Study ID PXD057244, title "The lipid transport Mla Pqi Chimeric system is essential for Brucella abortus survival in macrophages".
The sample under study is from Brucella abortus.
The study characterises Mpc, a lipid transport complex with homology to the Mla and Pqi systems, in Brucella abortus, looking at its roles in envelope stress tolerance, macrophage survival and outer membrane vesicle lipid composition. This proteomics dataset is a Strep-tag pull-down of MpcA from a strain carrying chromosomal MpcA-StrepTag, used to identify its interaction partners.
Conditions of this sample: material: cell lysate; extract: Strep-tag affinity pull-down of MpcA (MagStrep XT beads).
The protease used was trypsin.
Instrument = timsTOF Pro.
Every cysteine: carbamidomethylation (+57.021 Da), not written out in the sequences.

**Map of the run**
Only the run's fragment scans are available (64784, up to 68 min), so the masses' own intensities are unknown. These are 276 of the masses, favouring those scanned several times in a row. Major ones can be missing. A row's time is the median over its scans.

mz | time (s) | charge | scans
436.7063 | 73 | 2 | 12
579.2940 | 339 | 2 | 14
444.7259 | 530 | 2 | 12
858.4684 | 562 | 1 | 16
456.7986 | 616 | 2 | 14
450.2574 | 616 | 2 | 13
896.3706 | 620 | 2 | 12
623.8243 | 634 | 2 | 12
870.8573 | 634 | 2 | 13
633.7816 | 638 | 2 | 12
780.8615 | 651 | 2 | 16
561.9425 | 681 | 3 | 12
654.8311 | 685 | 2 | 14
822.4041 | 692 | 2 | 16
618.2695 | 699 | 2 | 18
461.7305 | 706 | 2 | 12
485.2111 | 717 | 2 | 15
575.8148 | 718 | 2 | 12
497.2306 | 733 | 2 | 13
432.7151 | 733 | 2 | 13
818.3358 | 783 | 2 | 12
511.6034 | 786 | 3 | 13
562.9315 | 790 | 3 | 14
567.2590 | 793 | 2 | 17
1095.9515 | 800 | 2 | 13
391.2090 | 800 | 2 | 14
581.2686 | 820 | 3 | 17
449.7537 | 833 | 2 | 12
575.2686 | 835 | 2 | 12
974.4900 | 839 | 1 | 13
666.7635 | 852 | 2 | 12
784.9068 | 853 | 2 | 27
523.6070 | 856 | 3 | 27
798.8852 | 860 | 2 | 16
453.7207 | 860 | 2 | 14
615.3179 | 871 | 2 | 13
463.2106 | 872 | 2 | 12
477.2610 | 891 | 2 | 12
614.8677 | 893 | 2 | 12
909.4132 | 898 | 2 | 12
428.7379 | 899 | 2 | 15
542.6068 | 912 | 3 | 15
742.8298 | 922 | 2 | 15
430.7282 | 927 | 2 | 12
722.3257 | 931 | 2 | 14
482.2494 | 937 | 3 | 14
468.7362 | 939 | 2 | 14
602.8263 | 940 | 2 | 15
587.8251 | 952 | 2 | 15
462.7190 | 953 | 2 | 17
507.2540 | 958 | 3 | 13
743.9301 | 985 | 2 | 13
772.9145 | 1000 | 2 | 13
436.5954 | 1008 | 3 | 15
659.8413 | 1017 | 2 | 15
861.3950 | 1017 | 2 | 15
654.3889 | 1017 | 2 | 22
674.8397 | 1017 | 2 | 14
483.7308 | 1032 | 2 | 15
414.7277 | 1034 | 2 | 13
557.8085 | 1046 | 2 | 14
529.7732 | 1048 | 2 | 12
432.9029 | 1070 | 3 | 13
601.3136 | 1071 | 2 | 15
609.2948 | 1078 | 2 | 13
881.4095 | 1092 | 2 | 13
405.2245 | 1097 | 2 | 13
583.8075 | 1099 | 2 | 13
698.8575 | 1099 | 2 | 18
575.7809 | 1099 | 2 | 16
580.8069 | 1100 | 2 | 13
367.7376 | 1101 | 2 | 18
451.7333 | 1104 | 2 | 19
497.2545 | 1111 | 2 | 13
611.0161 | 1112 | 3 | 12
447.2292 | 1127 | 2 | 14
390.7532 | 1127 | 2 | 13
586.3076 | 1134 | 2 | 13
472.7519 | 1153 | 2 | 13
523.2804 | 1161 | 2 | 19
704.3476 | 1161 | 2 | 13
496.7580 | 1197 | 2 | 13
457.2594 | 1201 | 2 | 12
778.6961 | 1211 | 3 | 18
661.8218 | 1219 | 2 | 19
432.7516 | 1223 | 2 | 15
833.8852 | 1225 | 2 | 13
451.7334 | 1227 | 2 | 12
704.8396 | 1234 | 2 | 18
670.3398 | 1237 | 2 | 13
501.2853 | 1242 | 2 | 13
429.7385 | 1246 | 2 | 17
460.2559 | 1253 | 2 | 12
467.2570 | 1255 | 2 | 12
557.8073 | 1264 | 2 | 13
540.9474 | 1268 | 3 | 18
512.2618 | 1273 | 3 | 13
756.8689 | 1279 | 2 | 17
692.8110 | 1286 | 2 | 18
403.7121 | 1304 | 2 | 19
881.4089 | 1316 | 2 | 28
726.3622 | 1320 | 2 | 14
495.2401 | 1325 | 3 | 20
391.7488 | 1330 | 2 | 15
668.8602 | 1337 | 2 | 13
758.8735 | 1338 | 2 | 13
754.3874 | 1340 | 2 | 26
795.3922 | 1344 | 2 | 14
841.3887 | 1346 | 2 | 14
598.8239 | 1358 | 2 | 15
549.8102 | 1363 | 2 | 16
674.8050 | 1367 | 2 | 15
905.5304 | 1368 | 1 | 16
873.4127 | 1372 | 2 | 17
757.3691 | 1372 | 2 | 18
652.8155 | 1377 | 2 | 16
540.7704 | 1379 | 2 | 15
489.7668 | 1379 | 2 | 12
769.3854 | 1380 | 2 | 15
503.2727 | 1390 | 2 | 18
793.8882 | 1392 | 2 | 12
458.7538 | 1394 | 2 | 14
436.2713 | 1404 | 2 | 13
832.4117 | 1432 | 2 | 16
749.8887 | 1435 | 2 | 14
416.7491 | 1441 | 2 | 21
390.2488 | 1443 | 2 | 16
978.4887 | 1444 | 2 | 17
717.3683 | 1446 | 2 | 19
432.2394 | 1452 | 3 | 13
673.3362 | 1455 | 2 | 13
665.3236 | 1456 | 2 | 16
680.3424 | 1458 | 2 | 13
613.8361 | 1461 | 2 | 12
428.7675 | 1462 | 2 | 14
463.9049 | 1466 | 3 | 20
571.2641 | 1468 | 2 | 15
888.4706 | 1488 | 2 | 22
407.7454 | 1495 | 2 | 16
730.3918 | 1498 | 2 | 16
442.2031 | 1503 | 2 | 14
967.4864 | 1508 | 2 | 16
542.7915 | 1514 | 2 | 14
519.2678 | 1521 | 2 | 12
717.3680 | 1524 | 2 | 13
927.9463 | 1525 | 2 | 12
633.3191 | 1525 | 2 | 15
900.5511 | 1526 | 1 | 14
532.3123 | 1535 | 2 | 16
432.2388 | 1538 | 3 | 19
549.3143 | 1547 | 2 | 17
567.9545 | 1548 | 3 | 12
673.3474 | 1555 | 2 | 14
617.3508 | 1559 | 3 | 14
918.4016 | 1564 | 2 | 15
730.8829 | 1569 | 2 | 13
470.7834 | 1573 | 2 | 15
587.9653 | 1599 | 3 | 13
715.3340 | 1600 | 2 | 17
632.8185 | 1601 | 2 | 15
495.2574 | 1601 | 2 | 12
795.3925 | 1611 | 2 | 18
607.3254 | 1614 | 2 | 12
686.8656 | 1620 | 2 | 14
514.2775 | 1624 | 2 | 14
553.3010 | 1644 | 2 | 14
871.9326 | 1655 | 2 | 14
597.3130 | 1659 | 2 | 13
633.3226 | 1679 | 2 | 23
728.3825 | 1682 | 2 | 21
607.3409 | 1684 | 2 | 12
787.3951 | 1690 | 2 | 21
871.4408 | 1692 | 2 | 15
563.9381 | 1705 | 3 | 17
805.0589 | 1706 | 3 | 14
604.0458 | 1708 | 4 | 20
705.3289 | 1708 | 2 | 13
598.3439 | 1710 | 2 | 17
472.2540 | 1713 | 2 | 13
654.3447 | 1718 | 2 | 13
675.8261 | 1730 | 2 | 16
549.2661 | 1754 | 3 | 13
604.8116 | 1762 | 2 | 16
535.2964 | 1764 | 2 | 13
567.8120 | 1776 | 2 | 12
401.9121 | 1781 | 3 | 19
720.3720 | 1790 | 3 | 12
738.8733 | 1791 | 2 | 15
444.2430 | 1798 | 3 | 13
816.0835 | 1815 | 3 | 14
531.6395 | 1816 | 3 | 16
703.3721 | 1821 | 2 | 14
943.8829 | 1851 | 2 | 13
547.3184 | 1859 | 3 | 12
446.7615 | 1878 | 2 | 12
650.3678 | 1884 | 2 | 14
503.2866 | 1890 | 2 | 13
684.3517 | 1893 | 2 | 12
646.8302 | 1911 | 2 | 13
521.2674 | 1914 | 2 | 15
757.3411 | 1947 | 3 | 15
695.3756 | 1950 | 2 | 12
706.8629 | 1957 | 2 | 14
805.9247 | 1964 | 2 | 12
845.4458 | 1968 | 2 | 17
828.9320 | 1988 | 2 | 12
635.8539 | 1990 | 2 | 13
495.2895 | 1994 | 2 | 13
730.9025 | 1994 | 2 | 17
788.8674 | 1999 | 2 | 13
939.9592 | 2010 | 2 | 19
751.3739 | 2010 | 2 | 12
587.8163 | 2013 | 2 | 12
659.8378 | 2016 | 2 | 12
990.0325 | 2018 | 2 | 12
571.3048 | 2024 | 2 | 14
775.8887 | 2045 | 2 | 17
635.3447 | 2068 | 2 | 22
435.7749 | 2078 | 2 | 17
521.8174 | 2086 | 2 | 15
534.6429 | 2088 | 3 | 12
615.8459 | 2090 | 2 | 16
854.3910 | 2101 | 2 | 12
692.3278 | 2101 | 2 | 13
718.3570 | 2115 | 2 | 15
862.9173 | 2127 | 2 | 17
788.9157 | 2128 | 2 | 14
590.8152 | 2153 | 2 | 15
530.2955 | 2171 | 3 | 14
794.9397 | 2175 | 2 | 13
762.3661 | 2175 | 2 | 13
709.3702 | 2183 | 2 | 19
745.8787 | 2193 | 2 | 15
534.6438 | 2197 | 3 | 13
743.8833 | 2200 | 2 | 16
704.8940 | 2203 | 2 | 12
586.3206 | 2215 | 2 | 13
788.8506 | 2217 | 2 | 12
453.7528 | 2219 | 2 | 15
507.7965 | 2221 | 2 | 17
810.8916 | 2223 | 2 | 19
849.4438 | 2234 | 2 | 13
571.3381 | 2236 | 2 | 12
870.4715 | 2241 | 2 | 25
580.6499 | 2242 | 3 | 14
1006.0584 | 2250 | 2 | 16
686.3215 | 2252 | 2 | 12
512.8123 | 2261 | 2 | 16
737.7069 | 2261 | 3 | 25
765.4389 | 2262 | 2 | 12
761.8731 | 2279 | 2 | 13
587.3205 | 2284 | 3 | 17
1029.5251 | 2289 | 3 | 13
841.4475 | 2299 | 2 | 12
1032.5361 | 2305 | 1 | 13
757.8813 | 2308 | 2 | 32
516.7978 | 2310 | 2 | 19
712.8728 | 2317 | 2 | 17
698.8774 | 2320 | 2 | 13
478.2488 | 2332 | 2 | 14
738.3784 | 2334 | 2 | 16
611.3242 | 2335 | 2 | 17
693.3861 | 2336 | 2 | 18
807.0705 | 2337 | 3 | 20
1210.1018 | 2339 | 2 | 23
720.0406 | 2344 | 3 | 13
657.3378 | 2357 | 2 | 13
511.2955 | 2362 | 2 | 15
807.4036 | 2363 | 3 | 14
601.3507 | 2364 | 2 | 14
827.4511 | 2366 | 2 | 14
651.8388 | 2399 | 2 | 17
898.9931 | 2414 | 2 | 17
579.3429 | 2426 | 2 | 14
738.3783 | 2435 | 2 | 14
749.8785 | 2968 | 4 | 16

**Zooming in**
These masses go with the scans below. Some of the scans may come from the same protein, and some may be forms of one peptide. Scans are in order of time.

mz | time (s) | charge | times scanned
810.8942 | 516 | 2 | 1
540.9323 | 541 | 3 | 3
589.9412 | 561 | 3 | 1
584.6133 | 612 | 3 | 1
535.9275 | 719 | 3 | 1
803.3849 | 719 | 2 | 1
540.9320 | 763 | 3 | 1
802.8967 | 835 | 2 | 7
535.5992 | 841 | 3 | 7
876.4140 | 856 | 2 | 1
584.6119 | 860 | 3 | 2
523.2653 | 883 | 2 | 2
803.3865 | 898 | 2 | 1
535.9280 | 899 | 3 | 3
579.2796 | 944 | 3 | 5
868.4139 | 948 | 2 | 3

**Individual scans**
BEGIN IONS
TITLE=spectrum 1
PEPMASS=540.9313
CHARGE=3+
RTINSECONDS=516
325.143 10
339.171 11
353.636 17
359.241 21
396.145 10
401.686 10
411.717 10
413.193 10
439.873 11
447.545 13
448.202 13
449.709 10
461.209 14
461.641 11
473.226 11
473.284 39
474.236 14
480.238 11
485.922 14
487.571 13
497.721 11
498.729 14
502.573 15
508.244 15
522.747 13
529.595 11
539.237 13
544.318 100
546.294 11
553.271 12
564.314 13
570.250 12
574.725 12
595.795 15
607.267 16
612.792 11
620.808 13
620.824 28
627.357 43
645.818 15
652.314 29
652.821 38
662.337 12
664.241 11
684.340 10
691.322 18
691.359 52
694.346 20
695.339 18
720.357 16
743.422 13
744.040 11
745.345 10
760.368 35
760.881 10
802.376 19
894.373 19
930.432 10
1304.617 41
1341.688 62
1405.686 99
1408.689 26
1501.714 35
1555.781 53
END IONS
Matched peaks: {"y3": 359.241, "b7++": 401.686, "y4": 473.284, "y9-NH3++": 522.747, "b9++": 539.237, "y5": 544.318, "y11-CH4SO++": 620.824, "y6-CH4SO": 627.357, "y11++": 652.821, "y6": 691.359, "y12-H2O++": 694.346, "y13++": 760.368, "b7": 802.376, "b8": 930.432, "y11": 1304.617, "y12-CH4SO": 1341.688, "y12": 1405.686, "y13-H2O": 1501.714}
Potential peptides:
#1 TNTDKQNQM(+15.99)ANAIR [high, 99%]

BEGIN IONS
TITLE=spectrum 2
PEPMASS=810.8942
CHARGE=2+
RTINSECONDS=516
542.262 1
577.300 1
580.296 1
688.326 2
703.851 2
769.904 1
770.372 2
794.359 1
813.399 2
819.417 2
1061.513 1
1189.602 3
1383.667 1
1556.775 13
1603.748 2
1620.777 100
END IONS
Matched peaks: {"b5-H2O": 542.262, "b6": 688.326, "y7": 819.417, "y9": 1061.513, "y10": 1189.602, "precursor": 1620.777}
Potential peptides:
#1 TNTDKQNQM(+15.99)ANAIR [fairly high, 90%]

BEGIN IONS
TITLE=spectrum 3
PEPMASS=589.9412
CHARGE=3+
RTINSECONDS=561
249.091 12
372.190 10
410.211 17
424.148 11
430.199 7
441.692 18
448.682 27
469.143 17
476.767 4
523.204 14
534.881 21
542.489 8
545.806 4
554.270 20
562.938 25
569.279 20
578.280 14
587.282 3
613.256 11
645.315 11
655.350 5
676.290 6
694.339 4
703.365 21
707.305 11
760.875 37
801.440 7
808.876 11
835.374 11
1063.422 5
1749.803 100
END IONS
Matched peaks: {"b2": 249.091, "y7++": 410.211, "y12-H2O++": 694.339, "b6": 707.305, "b7": 835.374}
Potential peptides:
#1 M(+15.99)TNTDKQNQM(+15.99)ANAIR [fairly high, 90%]

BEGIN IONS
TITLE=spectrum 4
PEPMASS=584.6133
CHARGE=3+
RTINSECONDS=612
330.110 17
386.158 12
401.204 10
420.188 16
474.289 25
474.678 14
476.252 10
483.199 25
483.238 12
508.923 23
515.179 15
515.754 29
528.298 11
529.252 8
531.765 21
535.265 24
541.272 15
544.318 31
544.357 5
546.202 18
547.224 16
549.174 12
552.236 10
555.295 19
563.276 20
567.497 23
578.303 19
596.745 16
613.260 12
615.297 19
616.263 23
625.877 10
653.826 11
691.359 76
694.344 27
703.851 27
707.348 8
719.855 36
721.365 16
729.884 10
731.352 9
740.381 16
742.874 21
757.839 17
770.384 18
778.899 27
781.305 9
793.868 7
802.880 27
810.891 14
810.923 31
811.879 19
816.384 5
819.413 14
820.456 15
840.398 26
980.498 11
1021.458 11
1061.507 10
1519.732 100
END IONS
Matched peaks: {"b3-NH3": 330.110, "y5": 544.318, "precursor-CH4SO+++": 563.276, "y6": 691.359, "y12-H2O++": 694.344, "y14++": 810.891, "y7": 819.413, "y9": 1061.507, "y13": 1519.732}
Potential peptides:
#1 MTNTDKQNQM(+15.99)ANAIR [fairly high, 90%]

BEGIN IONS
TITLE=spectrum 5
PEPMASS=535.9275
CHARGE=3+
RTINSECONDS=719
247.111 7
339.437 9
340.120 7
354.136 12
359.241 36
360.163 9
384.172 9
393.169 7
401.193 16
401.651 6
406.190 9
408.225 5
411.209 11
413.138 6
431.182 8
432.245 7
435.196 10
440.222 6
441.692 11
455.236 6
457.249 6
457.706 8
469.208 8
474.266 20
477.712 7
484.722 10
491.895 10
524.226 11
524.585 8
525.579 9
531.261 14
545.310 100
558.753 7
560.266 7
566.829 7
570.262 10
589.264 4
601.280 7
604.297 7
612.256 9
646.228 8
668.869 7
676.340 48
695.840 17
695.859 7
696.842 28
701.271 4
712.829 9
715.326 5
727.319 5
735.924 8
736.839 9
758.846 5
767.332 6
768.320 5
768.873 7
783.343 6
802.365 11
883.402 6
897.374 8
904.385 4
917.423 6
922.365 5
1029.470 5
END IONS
Against scan 1, this peptide measures about 15.01 Da lighter. Shared peaks include scan 1's b7 and y3. Moved by the same mass: that scan's y6 to 676.340.
Matched peaks: {"y3": 359.241, "b7-NH3++": 393.169, "y4-NH3": 457.249, "y4": 474.266, "y5": 545.310, "b5": 560.266, "y6": 676.340, "y12++": 695.840, "b7": 802.365, "y9-NH3": 1029.470}
Potential peptides:
#1 TNTDKQNQMAN(+0.98)AIR [high, 99%]

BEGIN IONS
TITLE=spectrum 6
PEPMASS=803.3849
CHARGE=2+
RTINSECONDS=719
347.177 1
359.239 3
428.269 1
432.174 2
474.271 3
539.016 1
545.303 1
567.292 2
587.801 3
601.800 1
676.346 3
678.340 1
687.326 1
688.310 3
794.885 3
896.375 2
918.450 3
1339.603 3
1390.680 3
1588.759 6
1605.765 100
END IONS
The same neutral mass as scan 5, in a different charge state and at about the same time. Recurring here: that scan's y3, y4, y5 and y6.
Matched peaks: {"y3": 359.239, "b4": 432.174, "y4": 474.271, "y5": 545.303, "y10++": 587.801, "y6": 676.346, "y12-NH3++": 687.326, "precursor-NH3++": 794.885, "y8": 918.450, "y12": 1390.680, "precursor": 1605.765}
Potential peptides:
#1 TNTDKQNQMAN(+0.98)AIR [high, 98%]

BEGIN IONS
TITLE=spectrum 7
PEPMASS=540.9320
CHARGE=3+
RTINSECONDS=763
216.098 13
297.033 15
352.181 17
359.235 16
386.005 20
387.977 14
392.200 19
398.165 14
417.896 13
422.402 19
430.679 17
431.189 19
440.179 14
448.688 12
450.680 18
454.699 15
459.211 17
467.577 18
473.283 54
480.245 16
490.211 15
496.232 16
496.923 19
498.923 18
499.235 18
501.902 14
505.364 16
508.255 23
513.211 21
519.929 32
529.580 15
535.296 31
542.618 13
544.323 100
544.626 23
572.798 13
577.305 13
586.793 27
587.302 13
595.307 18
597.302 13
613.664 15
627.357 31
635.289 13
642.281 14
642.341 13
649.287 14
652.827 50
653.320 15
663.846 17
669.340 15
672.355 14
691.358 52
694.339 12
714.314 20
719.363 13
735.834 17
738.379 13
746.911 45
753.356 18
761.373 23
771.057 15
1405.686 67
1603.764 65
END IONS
Same precursor as scan 1, but 4 min later. Recurring here: that scan's y3, y4, y5, y6, y11++ and y12.
Matched peaks: {"b2": 216.098, "y3": 359.235, "y4": 473.283, "y5": 544.323, "y10-NH3++": 586.793, "y10++": 595.307, "y6-CH4SO": 627.357, "y11++": 652.827, "y6": 691.358, "y12-H2O++": 694.339, "y12": 1405.686}
Potential peptides:
#1 TNTDKQNQM(+15.99)ANAIR [high, 99%]

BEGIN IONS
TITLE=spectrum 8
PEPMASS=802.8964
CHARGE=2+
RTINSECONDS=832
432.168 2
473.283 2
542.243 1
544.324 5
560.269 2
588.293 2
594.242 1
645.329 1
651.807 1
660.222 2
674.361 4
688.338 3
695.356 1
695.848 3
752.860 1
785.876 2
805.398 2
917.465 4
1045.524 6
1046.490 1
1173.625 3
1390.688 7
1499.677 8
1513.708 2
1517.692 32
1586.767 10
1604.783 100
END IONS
Compared with scan 6, this peptide measures about 0.98 Da lighter. The peaks in common include scan 6's b4. Shifted by that mass: scan 6's y4 to 473.283, y5 to 544.324, y8 to 917.465.
Matched peaks: {"b4": 432.168, "y4": 473.283, "y5": 544.324, "b5": 560.269, "b6": 688.338, "y12++": 695.356, "y8": 917.465, "y9": 1045.524, "y10": 1173.625, "precursor": 1604.783}
Potential peptides:
#1 TNTDKQNQMANAIR [fairly high, 90%]

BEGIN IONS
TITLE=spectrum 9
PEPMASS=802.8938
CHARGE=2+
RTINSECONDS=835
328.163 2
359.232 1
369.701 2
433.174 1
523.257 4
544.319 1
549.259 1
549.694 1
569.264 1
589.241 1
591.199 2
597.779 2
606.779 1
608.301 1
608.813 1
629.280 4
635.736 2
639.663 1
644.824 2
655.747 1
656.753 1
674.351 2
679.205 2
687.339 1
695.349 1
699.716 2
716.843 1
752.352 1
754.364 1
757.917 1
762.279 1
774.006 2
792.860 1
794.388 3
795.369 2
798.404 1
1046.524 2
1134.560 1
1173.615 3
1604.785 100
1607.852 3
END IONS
The same precursor as scan 8 and at about the same time. The peaks in common include that scan's y5, y10 and y12++.
Matched peaks: {"y5": 544.319, "y11++": 644.824, "y12++": 695.349, "y10": 1173.615, "precursor": 1604.785}
Potential peptides:
#1 TNTDKQNQMANAIR [fairly high, 90%]

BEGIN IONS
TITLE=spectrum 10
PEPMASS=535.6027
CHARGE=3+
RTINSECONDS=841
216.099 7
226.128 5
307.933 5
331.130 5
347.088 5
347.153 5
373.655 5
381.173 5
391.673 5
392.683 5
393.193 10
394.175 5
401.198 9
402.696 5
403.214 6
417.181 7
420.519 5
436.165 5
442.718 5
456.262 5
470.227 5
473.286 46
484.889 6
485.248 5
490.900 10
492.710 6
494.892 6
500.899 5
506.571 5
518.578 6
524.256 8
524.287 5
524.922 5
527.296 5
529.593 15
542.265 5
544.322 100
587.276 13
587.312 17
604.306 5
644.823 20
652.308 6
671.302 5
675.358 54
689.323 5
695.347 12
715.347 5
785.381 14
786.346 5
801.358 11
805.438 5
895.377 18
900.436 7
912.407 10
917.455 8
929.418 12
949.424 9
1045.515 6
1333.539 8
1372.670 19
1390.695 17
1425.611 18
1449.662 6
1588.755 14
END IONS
Same neutral mass as scan 8, at another charge and at about the same time. The peaks in common include scan 8's y4, y5, y8, y9 and y12++.
Matched peaks: {"b2": 216.099, "b7-H2O++": 392.683, "y4-NH3": 456.262, "y4": 473.286, "y5-NH3": 527.296, "precursor-H2O+++": 529.593, "b5-H2O": 542.265, "y5": 544.322, "y10++": 587.312, "y11++": 644.823, "b6-NH3": 671.302, "y6": 675.358, "y12++": 695.347, "y8-NH3": 900.436, "b8-H2O": 912.407, "y8": 917.455, "y9": 1045.515, "y12-NH3": 1372.670}
Potential peptides:
#1 TNTDKQNQMANAIR [high, 99%]

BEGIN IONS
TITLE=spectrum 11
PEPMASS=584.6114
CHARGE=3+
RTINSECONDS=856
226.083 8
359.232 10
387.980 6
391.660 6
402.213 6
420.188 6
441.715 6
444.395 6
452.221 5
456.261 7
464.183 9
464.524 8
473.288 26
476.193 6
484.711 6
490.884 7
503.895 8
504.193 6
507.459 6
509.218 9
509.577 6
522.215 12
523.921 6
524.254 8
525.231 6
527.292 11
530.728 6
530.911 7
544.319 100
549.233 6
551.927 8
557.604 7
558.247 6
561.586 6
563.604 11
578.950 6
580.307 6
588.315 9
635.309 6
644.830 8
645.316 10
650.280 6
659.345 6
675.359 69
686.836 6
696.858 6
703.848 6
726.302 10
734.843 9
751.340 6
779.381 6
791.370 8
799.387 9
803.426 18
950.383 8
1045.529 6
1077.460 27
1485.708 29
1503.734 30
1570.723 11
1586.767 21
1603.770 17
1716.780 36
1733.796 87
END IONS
Compared with scan 10, this peptide measures about 147.03 Da heavier. Shared peaks include that scan's y4, y5, y6, y9 and y11++.
Matched peaks: {"y7++": 402.213, "y4-NH3": 456.261, "b4": 464.183, "y4": 473.288, "y5-NH3": 527.292, "b9-NH3++": 530.728, "y5": 544.319, "y11++": 644.830, "y6": 675.359, "y12-NH3++": 686.836, "y7": 803.426, "y9": 1045.529, "b9": 1077.460, "y13-H2O": 1485.708, "y13": 1503.734, "y14-H2O": 1586.767}
Potential peptides:
#1 M(+15.99)TNTDKQNQMANAIR [high, 99%]

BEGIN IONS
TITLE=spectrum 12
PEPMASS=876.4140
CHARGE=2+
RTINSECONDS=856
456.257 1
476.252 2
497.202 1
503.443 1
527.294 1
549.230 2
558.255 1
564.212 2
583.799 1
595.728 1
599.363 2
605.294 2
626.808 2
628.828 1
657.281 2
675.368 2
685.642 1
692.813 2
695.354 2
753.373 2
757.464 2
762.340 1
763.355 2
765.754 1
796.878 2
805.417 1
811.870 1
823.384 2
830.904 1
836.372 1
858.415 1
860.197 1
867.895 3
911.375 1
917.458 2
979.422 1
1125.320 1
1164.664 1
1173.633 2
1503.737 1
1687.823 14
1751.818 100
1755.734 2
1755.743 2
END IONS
Relative to scan 10, this peptide measures about 147.03 Da heavier. The peaks in common include that scan's y6, y8 and y12++.
Matched peaks: {"y4-NH3": 456.257, "y5-NH3": 527.294, "y6": 675.368, "y12++": 695.354, "precursor-NH3++": 867.895, "y8": 917.458, "y10": 1173.633, "y13": 1503.737, "precursor": 1751.818}
Potential peptides:
#1 M(+15.99)TNTDKQNQMANAIR [fairly high, 90%]

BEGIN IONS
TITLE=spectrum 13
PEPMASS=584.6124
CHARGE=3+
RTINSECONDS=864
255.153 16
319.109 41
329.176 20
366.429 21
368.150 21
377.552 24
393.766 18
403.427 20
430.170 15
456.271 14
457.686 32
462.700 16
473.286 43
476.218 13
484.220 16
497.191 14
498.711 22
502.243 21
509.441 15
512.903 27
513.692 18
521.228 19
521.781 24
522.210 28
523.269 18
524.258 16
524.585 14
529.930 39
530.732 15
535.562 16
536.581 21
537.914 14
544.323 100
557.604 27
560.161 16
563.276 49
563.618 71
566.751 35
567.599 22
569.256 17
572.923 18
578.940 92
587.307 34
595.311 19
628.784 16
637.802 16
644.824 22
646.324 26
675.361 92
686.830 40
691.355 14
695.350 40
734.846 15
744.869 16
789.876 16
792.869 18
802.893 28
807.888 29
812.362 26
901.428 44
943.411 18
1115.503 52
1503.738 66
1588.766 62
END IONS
The same neutral mass as scan 12, at another charge and at about the same time. Shared peaks include that scan's y6, y12++ and y13.
Matched peaks: {"y4": 473.286, "y9++": 523.269, "b9-NH3++": 530.732, "y5": 544.323, "precursor-CH4SO+++": 563.276, "precursor-NH3+++": 578.940, "y10++": 587.307, "y11++": 644.824, "y6": 675.361, "y12-NH3++": 686.830, "y12++": 695.350, "y14++": 802.893, "y13": 1503.738}
Potential peptides:
#1 M(+15.99)TNTDKQNQMANAIR [high, 99%]

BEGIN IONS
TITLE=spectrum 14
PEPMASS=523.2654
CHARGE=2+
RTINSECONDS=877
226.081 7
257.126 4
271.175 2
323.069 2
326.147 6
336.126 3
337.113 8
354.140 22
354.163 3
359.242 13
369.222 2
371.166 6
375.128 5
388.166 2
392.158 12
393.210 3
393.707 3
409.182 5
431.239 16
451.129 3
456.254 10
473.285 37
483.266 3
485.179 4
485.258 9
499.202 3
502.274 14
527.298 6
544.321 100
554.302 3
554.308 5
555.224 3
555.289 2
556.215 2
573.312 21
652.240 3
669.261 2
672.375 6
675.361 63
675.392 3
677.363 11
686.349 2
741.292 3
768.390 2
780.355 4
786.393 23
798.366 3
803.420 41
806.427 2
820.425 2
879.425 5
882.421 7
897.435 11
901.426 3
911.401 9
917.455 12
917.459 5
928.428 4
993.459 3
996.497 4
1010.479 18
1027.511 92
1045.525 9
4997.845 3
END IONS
Against scan 8, the neutral mass is about 559.26 Da lighter. Recurring here: scan 8's y4, y5 and y8.
Matched peaks: {"b2-NH3": 226.081, "int(ANA)": 257.126, "y2-NH3": 271.175, "b3-NH3": 354.140, "y3": 359.242, "b3": 371.166, "int(MANA)": 388.166, "y7-NH3++": 393.707, "y4-NH3": 456.254, "y4": 473.285, "b4-NH3": 485.179, "y5-NH3": 527.298, "y5": 544.321, "b5-H2O": 555.224, "b5-NH3": 556.215, "y6": 675.361, "b7-NH3": 741.292, "y7-NH3": 786.393, "y7": 803.420, "y8": 917.459, "precursor": 1045.525}
Potential peptides:
#1 QNQMANAIR [high, 99%]
Likely co-fragmented peptide: EKPQEGEVVAAGAGAR (3+), giving y5 431.239, y6 502.274, y7 573.312, y8 672.375, b7 798.366, b8 897.435, b9 996.497

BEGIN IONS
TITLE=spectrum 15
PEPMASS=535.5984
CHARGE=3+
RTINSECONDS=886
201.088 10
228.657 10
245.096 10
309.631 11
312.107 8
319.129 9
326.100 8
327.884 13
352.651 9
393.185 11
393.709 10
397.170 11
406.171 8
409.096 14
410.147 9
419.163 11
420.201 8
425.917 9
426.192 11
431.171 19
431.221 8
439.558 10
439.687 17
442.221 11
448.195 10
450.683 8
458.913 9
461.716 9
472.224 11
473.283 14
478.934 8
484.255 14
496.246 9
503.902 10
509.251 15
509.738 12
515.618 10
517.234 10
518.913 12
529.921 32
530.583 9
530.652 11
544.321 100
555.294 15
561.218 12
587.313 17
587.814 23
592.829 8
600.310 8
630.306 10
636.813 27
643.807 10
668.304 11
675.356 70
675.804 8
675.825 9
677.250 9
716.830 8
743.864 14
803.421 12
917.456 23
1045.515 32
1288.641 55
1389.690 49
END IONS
Same neutral mass as scan 8, in a different charge state. Shared peaks include scan 8's y4, y5, y8 and y9.
Matched peaks: {"y4": 473.283, "precursor-NH3+++": 529.921, "y5": 544.321, "y10++": 587.313, "y10++ 13C": 587.814, "y6": 675.356, "y13-NH3++": 743.864, "y7": 803.421, "y8": 917.456, "y9": 1045.515, "y11": 1288.641, "y12": 1389.690}
Potential peptides:
#1 TNTDKQNQMANAIR [high, 99%]

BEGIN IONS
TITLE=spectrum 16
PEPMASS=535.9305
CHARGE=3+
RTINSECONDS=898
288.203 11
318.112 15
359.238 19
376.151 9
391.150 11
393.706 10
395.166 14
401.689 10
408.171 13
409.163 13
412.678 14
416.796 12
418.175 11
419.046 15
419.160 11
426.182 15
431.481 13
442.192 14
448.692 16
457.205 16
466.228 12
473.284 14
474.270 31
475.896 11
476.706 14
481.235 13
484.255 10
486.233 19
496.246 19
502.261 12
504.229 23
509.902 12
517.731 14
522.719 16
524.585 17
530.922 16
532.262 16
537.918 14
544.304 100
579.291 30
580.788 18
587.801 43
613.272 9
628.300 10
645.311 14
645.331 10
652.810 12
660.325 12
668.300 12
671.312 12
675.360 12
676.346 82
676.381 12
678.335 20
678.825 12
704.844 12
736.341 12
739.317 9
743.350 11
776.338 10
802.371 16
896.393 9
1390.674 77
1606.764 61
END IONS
Same precursor as scan 5, but 3 min later. Shared peaks include that scan's b7, y3, y4 and y6.
Matched peaks: {"y2": 288.203, "int(MAN(+0.98))": 318.112, "y3": 359.238, "b7++": 401.689, "b8-NH3++": 457.205, "y4": 474.270, "int(DKQN)": 486.233, "b9-NH3++": 522.719, "y10-NH3++": 579.291, "y10++": 587.801, "y11++": 645.311, "b6-NH3": 671.312, "y6": 676.346, "b7": 802.371, "y12": 1390.674}
Potential peptides:
#1 TNTDKQNQMAN(+0.98)AIR [fairly high, 90%]
#2 TNTDKQNQ(+0.98)MANAIR [very low, 5%]

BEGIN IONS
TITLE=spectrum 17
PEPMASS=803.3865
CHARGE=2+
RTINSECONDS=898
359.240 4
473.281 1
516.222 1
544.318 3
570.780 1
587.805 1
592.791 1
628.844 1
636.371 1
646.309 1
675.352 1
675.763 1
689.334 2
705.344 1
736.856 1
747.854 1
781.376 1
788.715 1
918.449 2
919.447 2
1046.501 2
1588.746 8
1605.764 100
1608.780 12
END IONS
Matched peaks: {"y3": 359.240, "y4": 473.281, "y5": 544.318, "y10++": 587.805, "y6": 675.352, "y8": 918.449, "y9": 1046.501, "precursor": 1605.764}
Potential peptides:
#1 TNTDKQN(+0.98)QMANAIR [low, 45%]
#2 TNTDKQNQ(+0.98)MANAIR [low, 40%]

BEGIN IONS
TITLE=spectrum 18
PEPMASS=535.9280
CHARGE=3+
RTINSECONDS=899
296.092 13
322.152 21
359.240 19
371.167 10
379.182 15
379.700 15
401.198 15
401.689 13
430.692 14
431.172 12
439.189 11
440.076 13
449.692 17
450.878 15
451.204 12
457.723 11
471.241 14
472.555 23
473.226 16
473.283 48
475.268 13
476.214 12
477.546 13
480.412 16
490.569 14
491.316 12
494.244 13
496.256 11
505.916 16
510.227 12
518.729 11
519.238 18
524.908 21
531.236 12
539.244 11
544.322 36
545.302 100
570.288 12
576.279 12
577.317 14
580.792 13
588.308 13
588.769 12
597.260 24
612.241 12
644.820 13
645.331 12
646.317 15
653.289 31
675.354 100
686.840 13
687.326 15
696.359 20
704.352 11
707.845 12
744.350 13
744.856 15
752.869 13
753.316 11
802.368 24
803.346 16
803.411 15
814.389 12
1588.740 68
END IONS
Against scan 10, this peptide measures about 0.98 Da heavier. Recurring here: that scan's y4, y5, y6 and y11++.
Matched peaks: {"y3": 359.240, "int(QNQ)": 371.167, "y4": 473.283, "y5": 544.322, "y11++": 644.820, "y6": 675.354, "y12-NH3++": 686.840, "y13-NH3++": 744.350, "y13-NH3++ 13C": 744.856, "y13++": 752.869, "b7": 803.346, "y7": 803.411}
Potential peptides:
#1 TN(+0.98)TDKQNQMANAIR [low, 60%]
#2 TNTDKQNQMANAIR at M+1 [very low, 20%]
#3 TNTDKQN(+0.98)QMANAIR [very low, 5%]

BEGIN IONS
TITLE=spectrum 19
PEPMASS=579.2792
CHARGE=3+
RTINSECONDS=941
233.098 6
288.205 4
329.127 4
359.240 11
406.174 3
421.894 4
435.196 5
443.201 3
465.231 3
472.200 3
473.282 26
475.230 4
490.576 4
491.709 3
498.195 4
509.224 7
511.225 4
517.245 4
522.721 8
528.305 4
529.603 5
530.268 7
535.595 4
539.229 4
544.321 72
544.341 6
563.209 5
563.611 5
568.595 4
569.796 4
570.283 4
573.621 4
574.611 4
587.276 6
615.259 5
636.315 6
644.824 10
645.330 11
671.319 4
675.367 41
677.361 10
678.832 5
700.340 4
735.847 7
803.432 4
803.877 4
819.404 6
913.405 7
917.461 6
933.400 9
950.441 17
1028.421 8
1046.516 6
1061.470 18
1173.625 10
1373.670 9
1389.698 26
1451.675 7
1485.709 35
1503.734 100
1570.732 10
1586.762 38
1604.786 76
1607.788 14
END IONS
Compared with scan 11, this peptide measures about 16.00 Da lighter. Recurring here: scan 11's y4, y5, y6, y7, y11++ and y13. Moved by the same mass: scan 11's b9 to 1061.470.
Matched peaks: {"b2": 233.098, "y2": 288.205, "b3-H2O": 329.127, "y3": 359.240, "y4": 473.282, "b9-NH3++": 522.721, "y14+++": 535.595, "y5": 544.321, "b5": 563.209, "y11-NH3++": 636.315, "y11++": 644.824, "y11++ 13C": 645.330, "y6": 675.367, "y7": 803.432, "y8": 917.461, "b8": 933.400, "b9": 1061.470, "y10": 1173.625, "y12": 1389.698, "y13-H2O": 1485.709, "y13": 1503.734, "y14-H2O": 1586.762, "y14": 1604.786}
Potential peptides:
#1 MTNTDKQNQMANAIR [high, 99%]

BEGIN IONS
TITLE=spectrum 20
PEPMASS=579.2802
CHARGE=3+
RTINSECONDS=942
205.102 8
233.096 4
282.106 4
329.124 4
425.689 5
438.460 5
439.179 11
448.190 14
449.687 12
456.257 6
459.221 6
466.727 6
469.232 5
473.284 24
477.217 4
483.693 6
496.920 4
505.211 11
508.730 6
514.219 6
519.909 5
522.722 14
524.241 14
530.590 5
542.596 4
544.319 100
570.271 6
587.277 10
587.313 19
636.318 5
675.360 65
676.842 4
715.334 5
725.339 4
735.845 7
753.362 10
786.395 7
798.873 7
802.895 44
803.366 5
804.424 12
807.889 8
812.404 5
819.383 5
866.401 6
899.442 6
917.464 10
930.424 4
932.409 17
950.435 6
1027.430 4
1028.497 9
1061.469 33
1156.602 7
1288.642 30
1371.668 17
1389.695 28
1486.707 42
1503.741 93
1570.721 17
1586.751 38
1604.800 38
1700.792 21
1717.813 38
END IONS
The same precursor as scan 19 and at about the same time. Recurring here: scan 19's b2, b9, y4, y5, y6, y8, y12 and y13.
Matched peaks: {"a2": 205.102, "b2": 233.096, "b3-H2O": 329.124, "b4": 448.190, "y4-NH3": 456.257, "int(NTDK)": 459.221, "y4": 473.284, "b9-NH3++": 522.722, "y5": 544.319, "y10++": 587.313, "y11-NH3++": 636.318, "y6": 675.360, "y7-NH3": 786.395, "y14++": 802.895, "y8": 917.464, "y9-NH3": 1028.497, "b9": 1061.469, "y10-NH3": 1156.602, "y11": 1288.642, "y12": 1389.695, "y13-NH3": 1486.707, "y13": 1503.741}
Potential peptides:
#1 MTNTDKQNQMANAIR [high, 99%]

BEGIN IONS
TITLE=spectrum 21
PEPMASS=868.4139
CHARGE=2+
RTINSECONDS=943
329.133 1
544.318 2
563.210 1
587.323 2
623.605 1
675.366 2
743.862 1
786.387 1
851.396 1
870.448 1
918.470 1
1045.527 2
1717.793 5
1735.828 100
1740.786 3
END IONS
The same neutral mass as scan 19, in a different charge state and at about the same time. Shared peaks include that scan's b5, y5 and y6.
Matched peaks: {"b3-H2O": 329.133, "y5": 544.318, "b5": 563.210, "y10++": 587.323, "y6": 675.366, "y13-NH3++": 743.862, "y7-NH3": 786.387, "y9": 1045.527, "precursor": 1735.828}
Potential peptides:
#1 MTNTDKQNQMANAIR [fairly high, 90%]

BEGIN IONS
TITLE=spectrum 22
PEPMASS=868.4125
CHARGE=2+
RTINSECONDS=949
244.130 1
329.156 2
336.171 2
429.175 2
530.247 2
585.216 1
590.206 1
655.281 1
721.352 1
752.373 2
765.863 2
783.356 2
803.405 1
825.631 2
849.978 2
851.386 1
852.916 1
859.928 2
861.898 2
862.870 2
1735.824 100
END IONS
Matched peaks: {"y13++": 752.373, "y7": 803.405, "precursor": 1735.824}
Potential peptides:
#1 MTNTDKQNQMANAIR [low, 60%]

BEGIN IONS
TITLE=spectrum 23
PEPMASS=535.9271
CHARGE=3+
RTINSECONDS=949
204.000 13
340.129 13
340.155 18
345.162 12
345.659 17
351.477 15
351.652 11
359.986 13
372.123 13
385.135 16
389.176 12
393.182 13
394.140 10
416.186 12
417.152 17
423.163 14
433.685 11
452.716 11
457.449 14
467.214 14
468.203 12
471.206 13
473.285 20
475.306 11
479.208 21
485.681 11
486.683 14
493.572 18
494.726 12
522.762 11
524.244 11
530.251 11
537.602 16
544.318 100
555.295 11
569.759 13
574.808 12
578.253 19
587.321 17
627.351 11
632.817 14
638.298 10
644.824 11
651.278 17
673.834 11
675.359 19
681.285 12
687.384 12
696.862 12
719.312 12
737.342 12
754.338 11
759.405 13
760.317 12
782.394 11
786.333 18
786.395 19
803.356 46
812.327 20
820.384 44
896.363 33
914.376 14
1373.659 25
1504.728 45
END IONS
Against scan 10, this peptide measures about 0.97 Da heavier. Shared peaks include scan 10's y4, y5, y6, y10++ and y11++.
Matched peaks: {"b6++": 345.162, "b7-H2O++": 393.182, "y4": 473.285, "precursor-NH3+++": 530.251, "y5": 544.318, "y10++": 587.321, "y11++": 644.824, "b12-NH3++": 651.278, "y6": 675.359, "b7-NH3": 786.333, "y7-NH3": 786.395, "b7": 803.356, "b8-NH3": 914.376, "y13": 1504.728}
Potential peptides:
#1 TN(+0.98)TDKQNQMANAIR [fairly high, 95%]

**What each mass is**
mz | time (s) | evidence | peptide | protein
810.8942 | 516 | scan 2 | TNTDKQNQM(+15.99)ANAIR | tkt
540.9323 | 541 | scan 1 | TNTDKQNQM(+15.99)ANAIR | tkt
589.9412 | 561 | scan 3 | M(+15.99)TNTDKQNQM(+15.99)ANAIR | tkt
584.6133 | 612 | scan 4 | MTNTDKQNQM(+15.99)ANAIR | tkt
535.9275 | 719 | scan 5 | TNTDKQNQMAN(+0.98)AIR | tkt
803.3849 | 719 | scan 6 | TNTDKQNQMAN(+0.98)AIR | tkt
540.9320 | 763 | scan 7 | TNTDKQNQM(+15.99)ANAIR | tkt
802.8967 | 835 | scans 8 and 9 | TNTDKQNQMANAIR | tkt
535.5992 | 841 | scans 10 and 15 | TNTDKQNQMANAIR | tkt
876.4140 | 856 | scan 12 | M(+15.99)TNTDKQNQMANAIR | tkt
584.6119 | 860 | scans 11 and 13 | M(+15.99)TNTDKQNQMANAIR | tkt
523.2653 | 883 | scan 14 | QNQMANAIR | tkt
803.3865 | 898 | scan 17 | TNTDKQN(+0.98)QMANAIR (site uncertain) | tkt
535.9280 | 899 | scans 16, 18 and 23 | TN(+0.98)TDKQNQMANAIR | tkt
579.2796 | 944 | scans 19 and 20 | MTNTDKQNQMANAIR | tkt
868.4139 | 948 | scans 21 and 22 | MTNTDKQNQMANAIR | tkt

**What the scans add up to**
- Scans 1, 2, 3, 4, 5, 6, 7, 8, 9, 10, 11, 12, 13, 14, 15, 16, 17, 18, 19, 20, 21 and 23: 3 peptides of Transketolase (tkt, Q57BF3). These scans cover residues 1-15 of its 663 residues. Scan 22 may belong here too.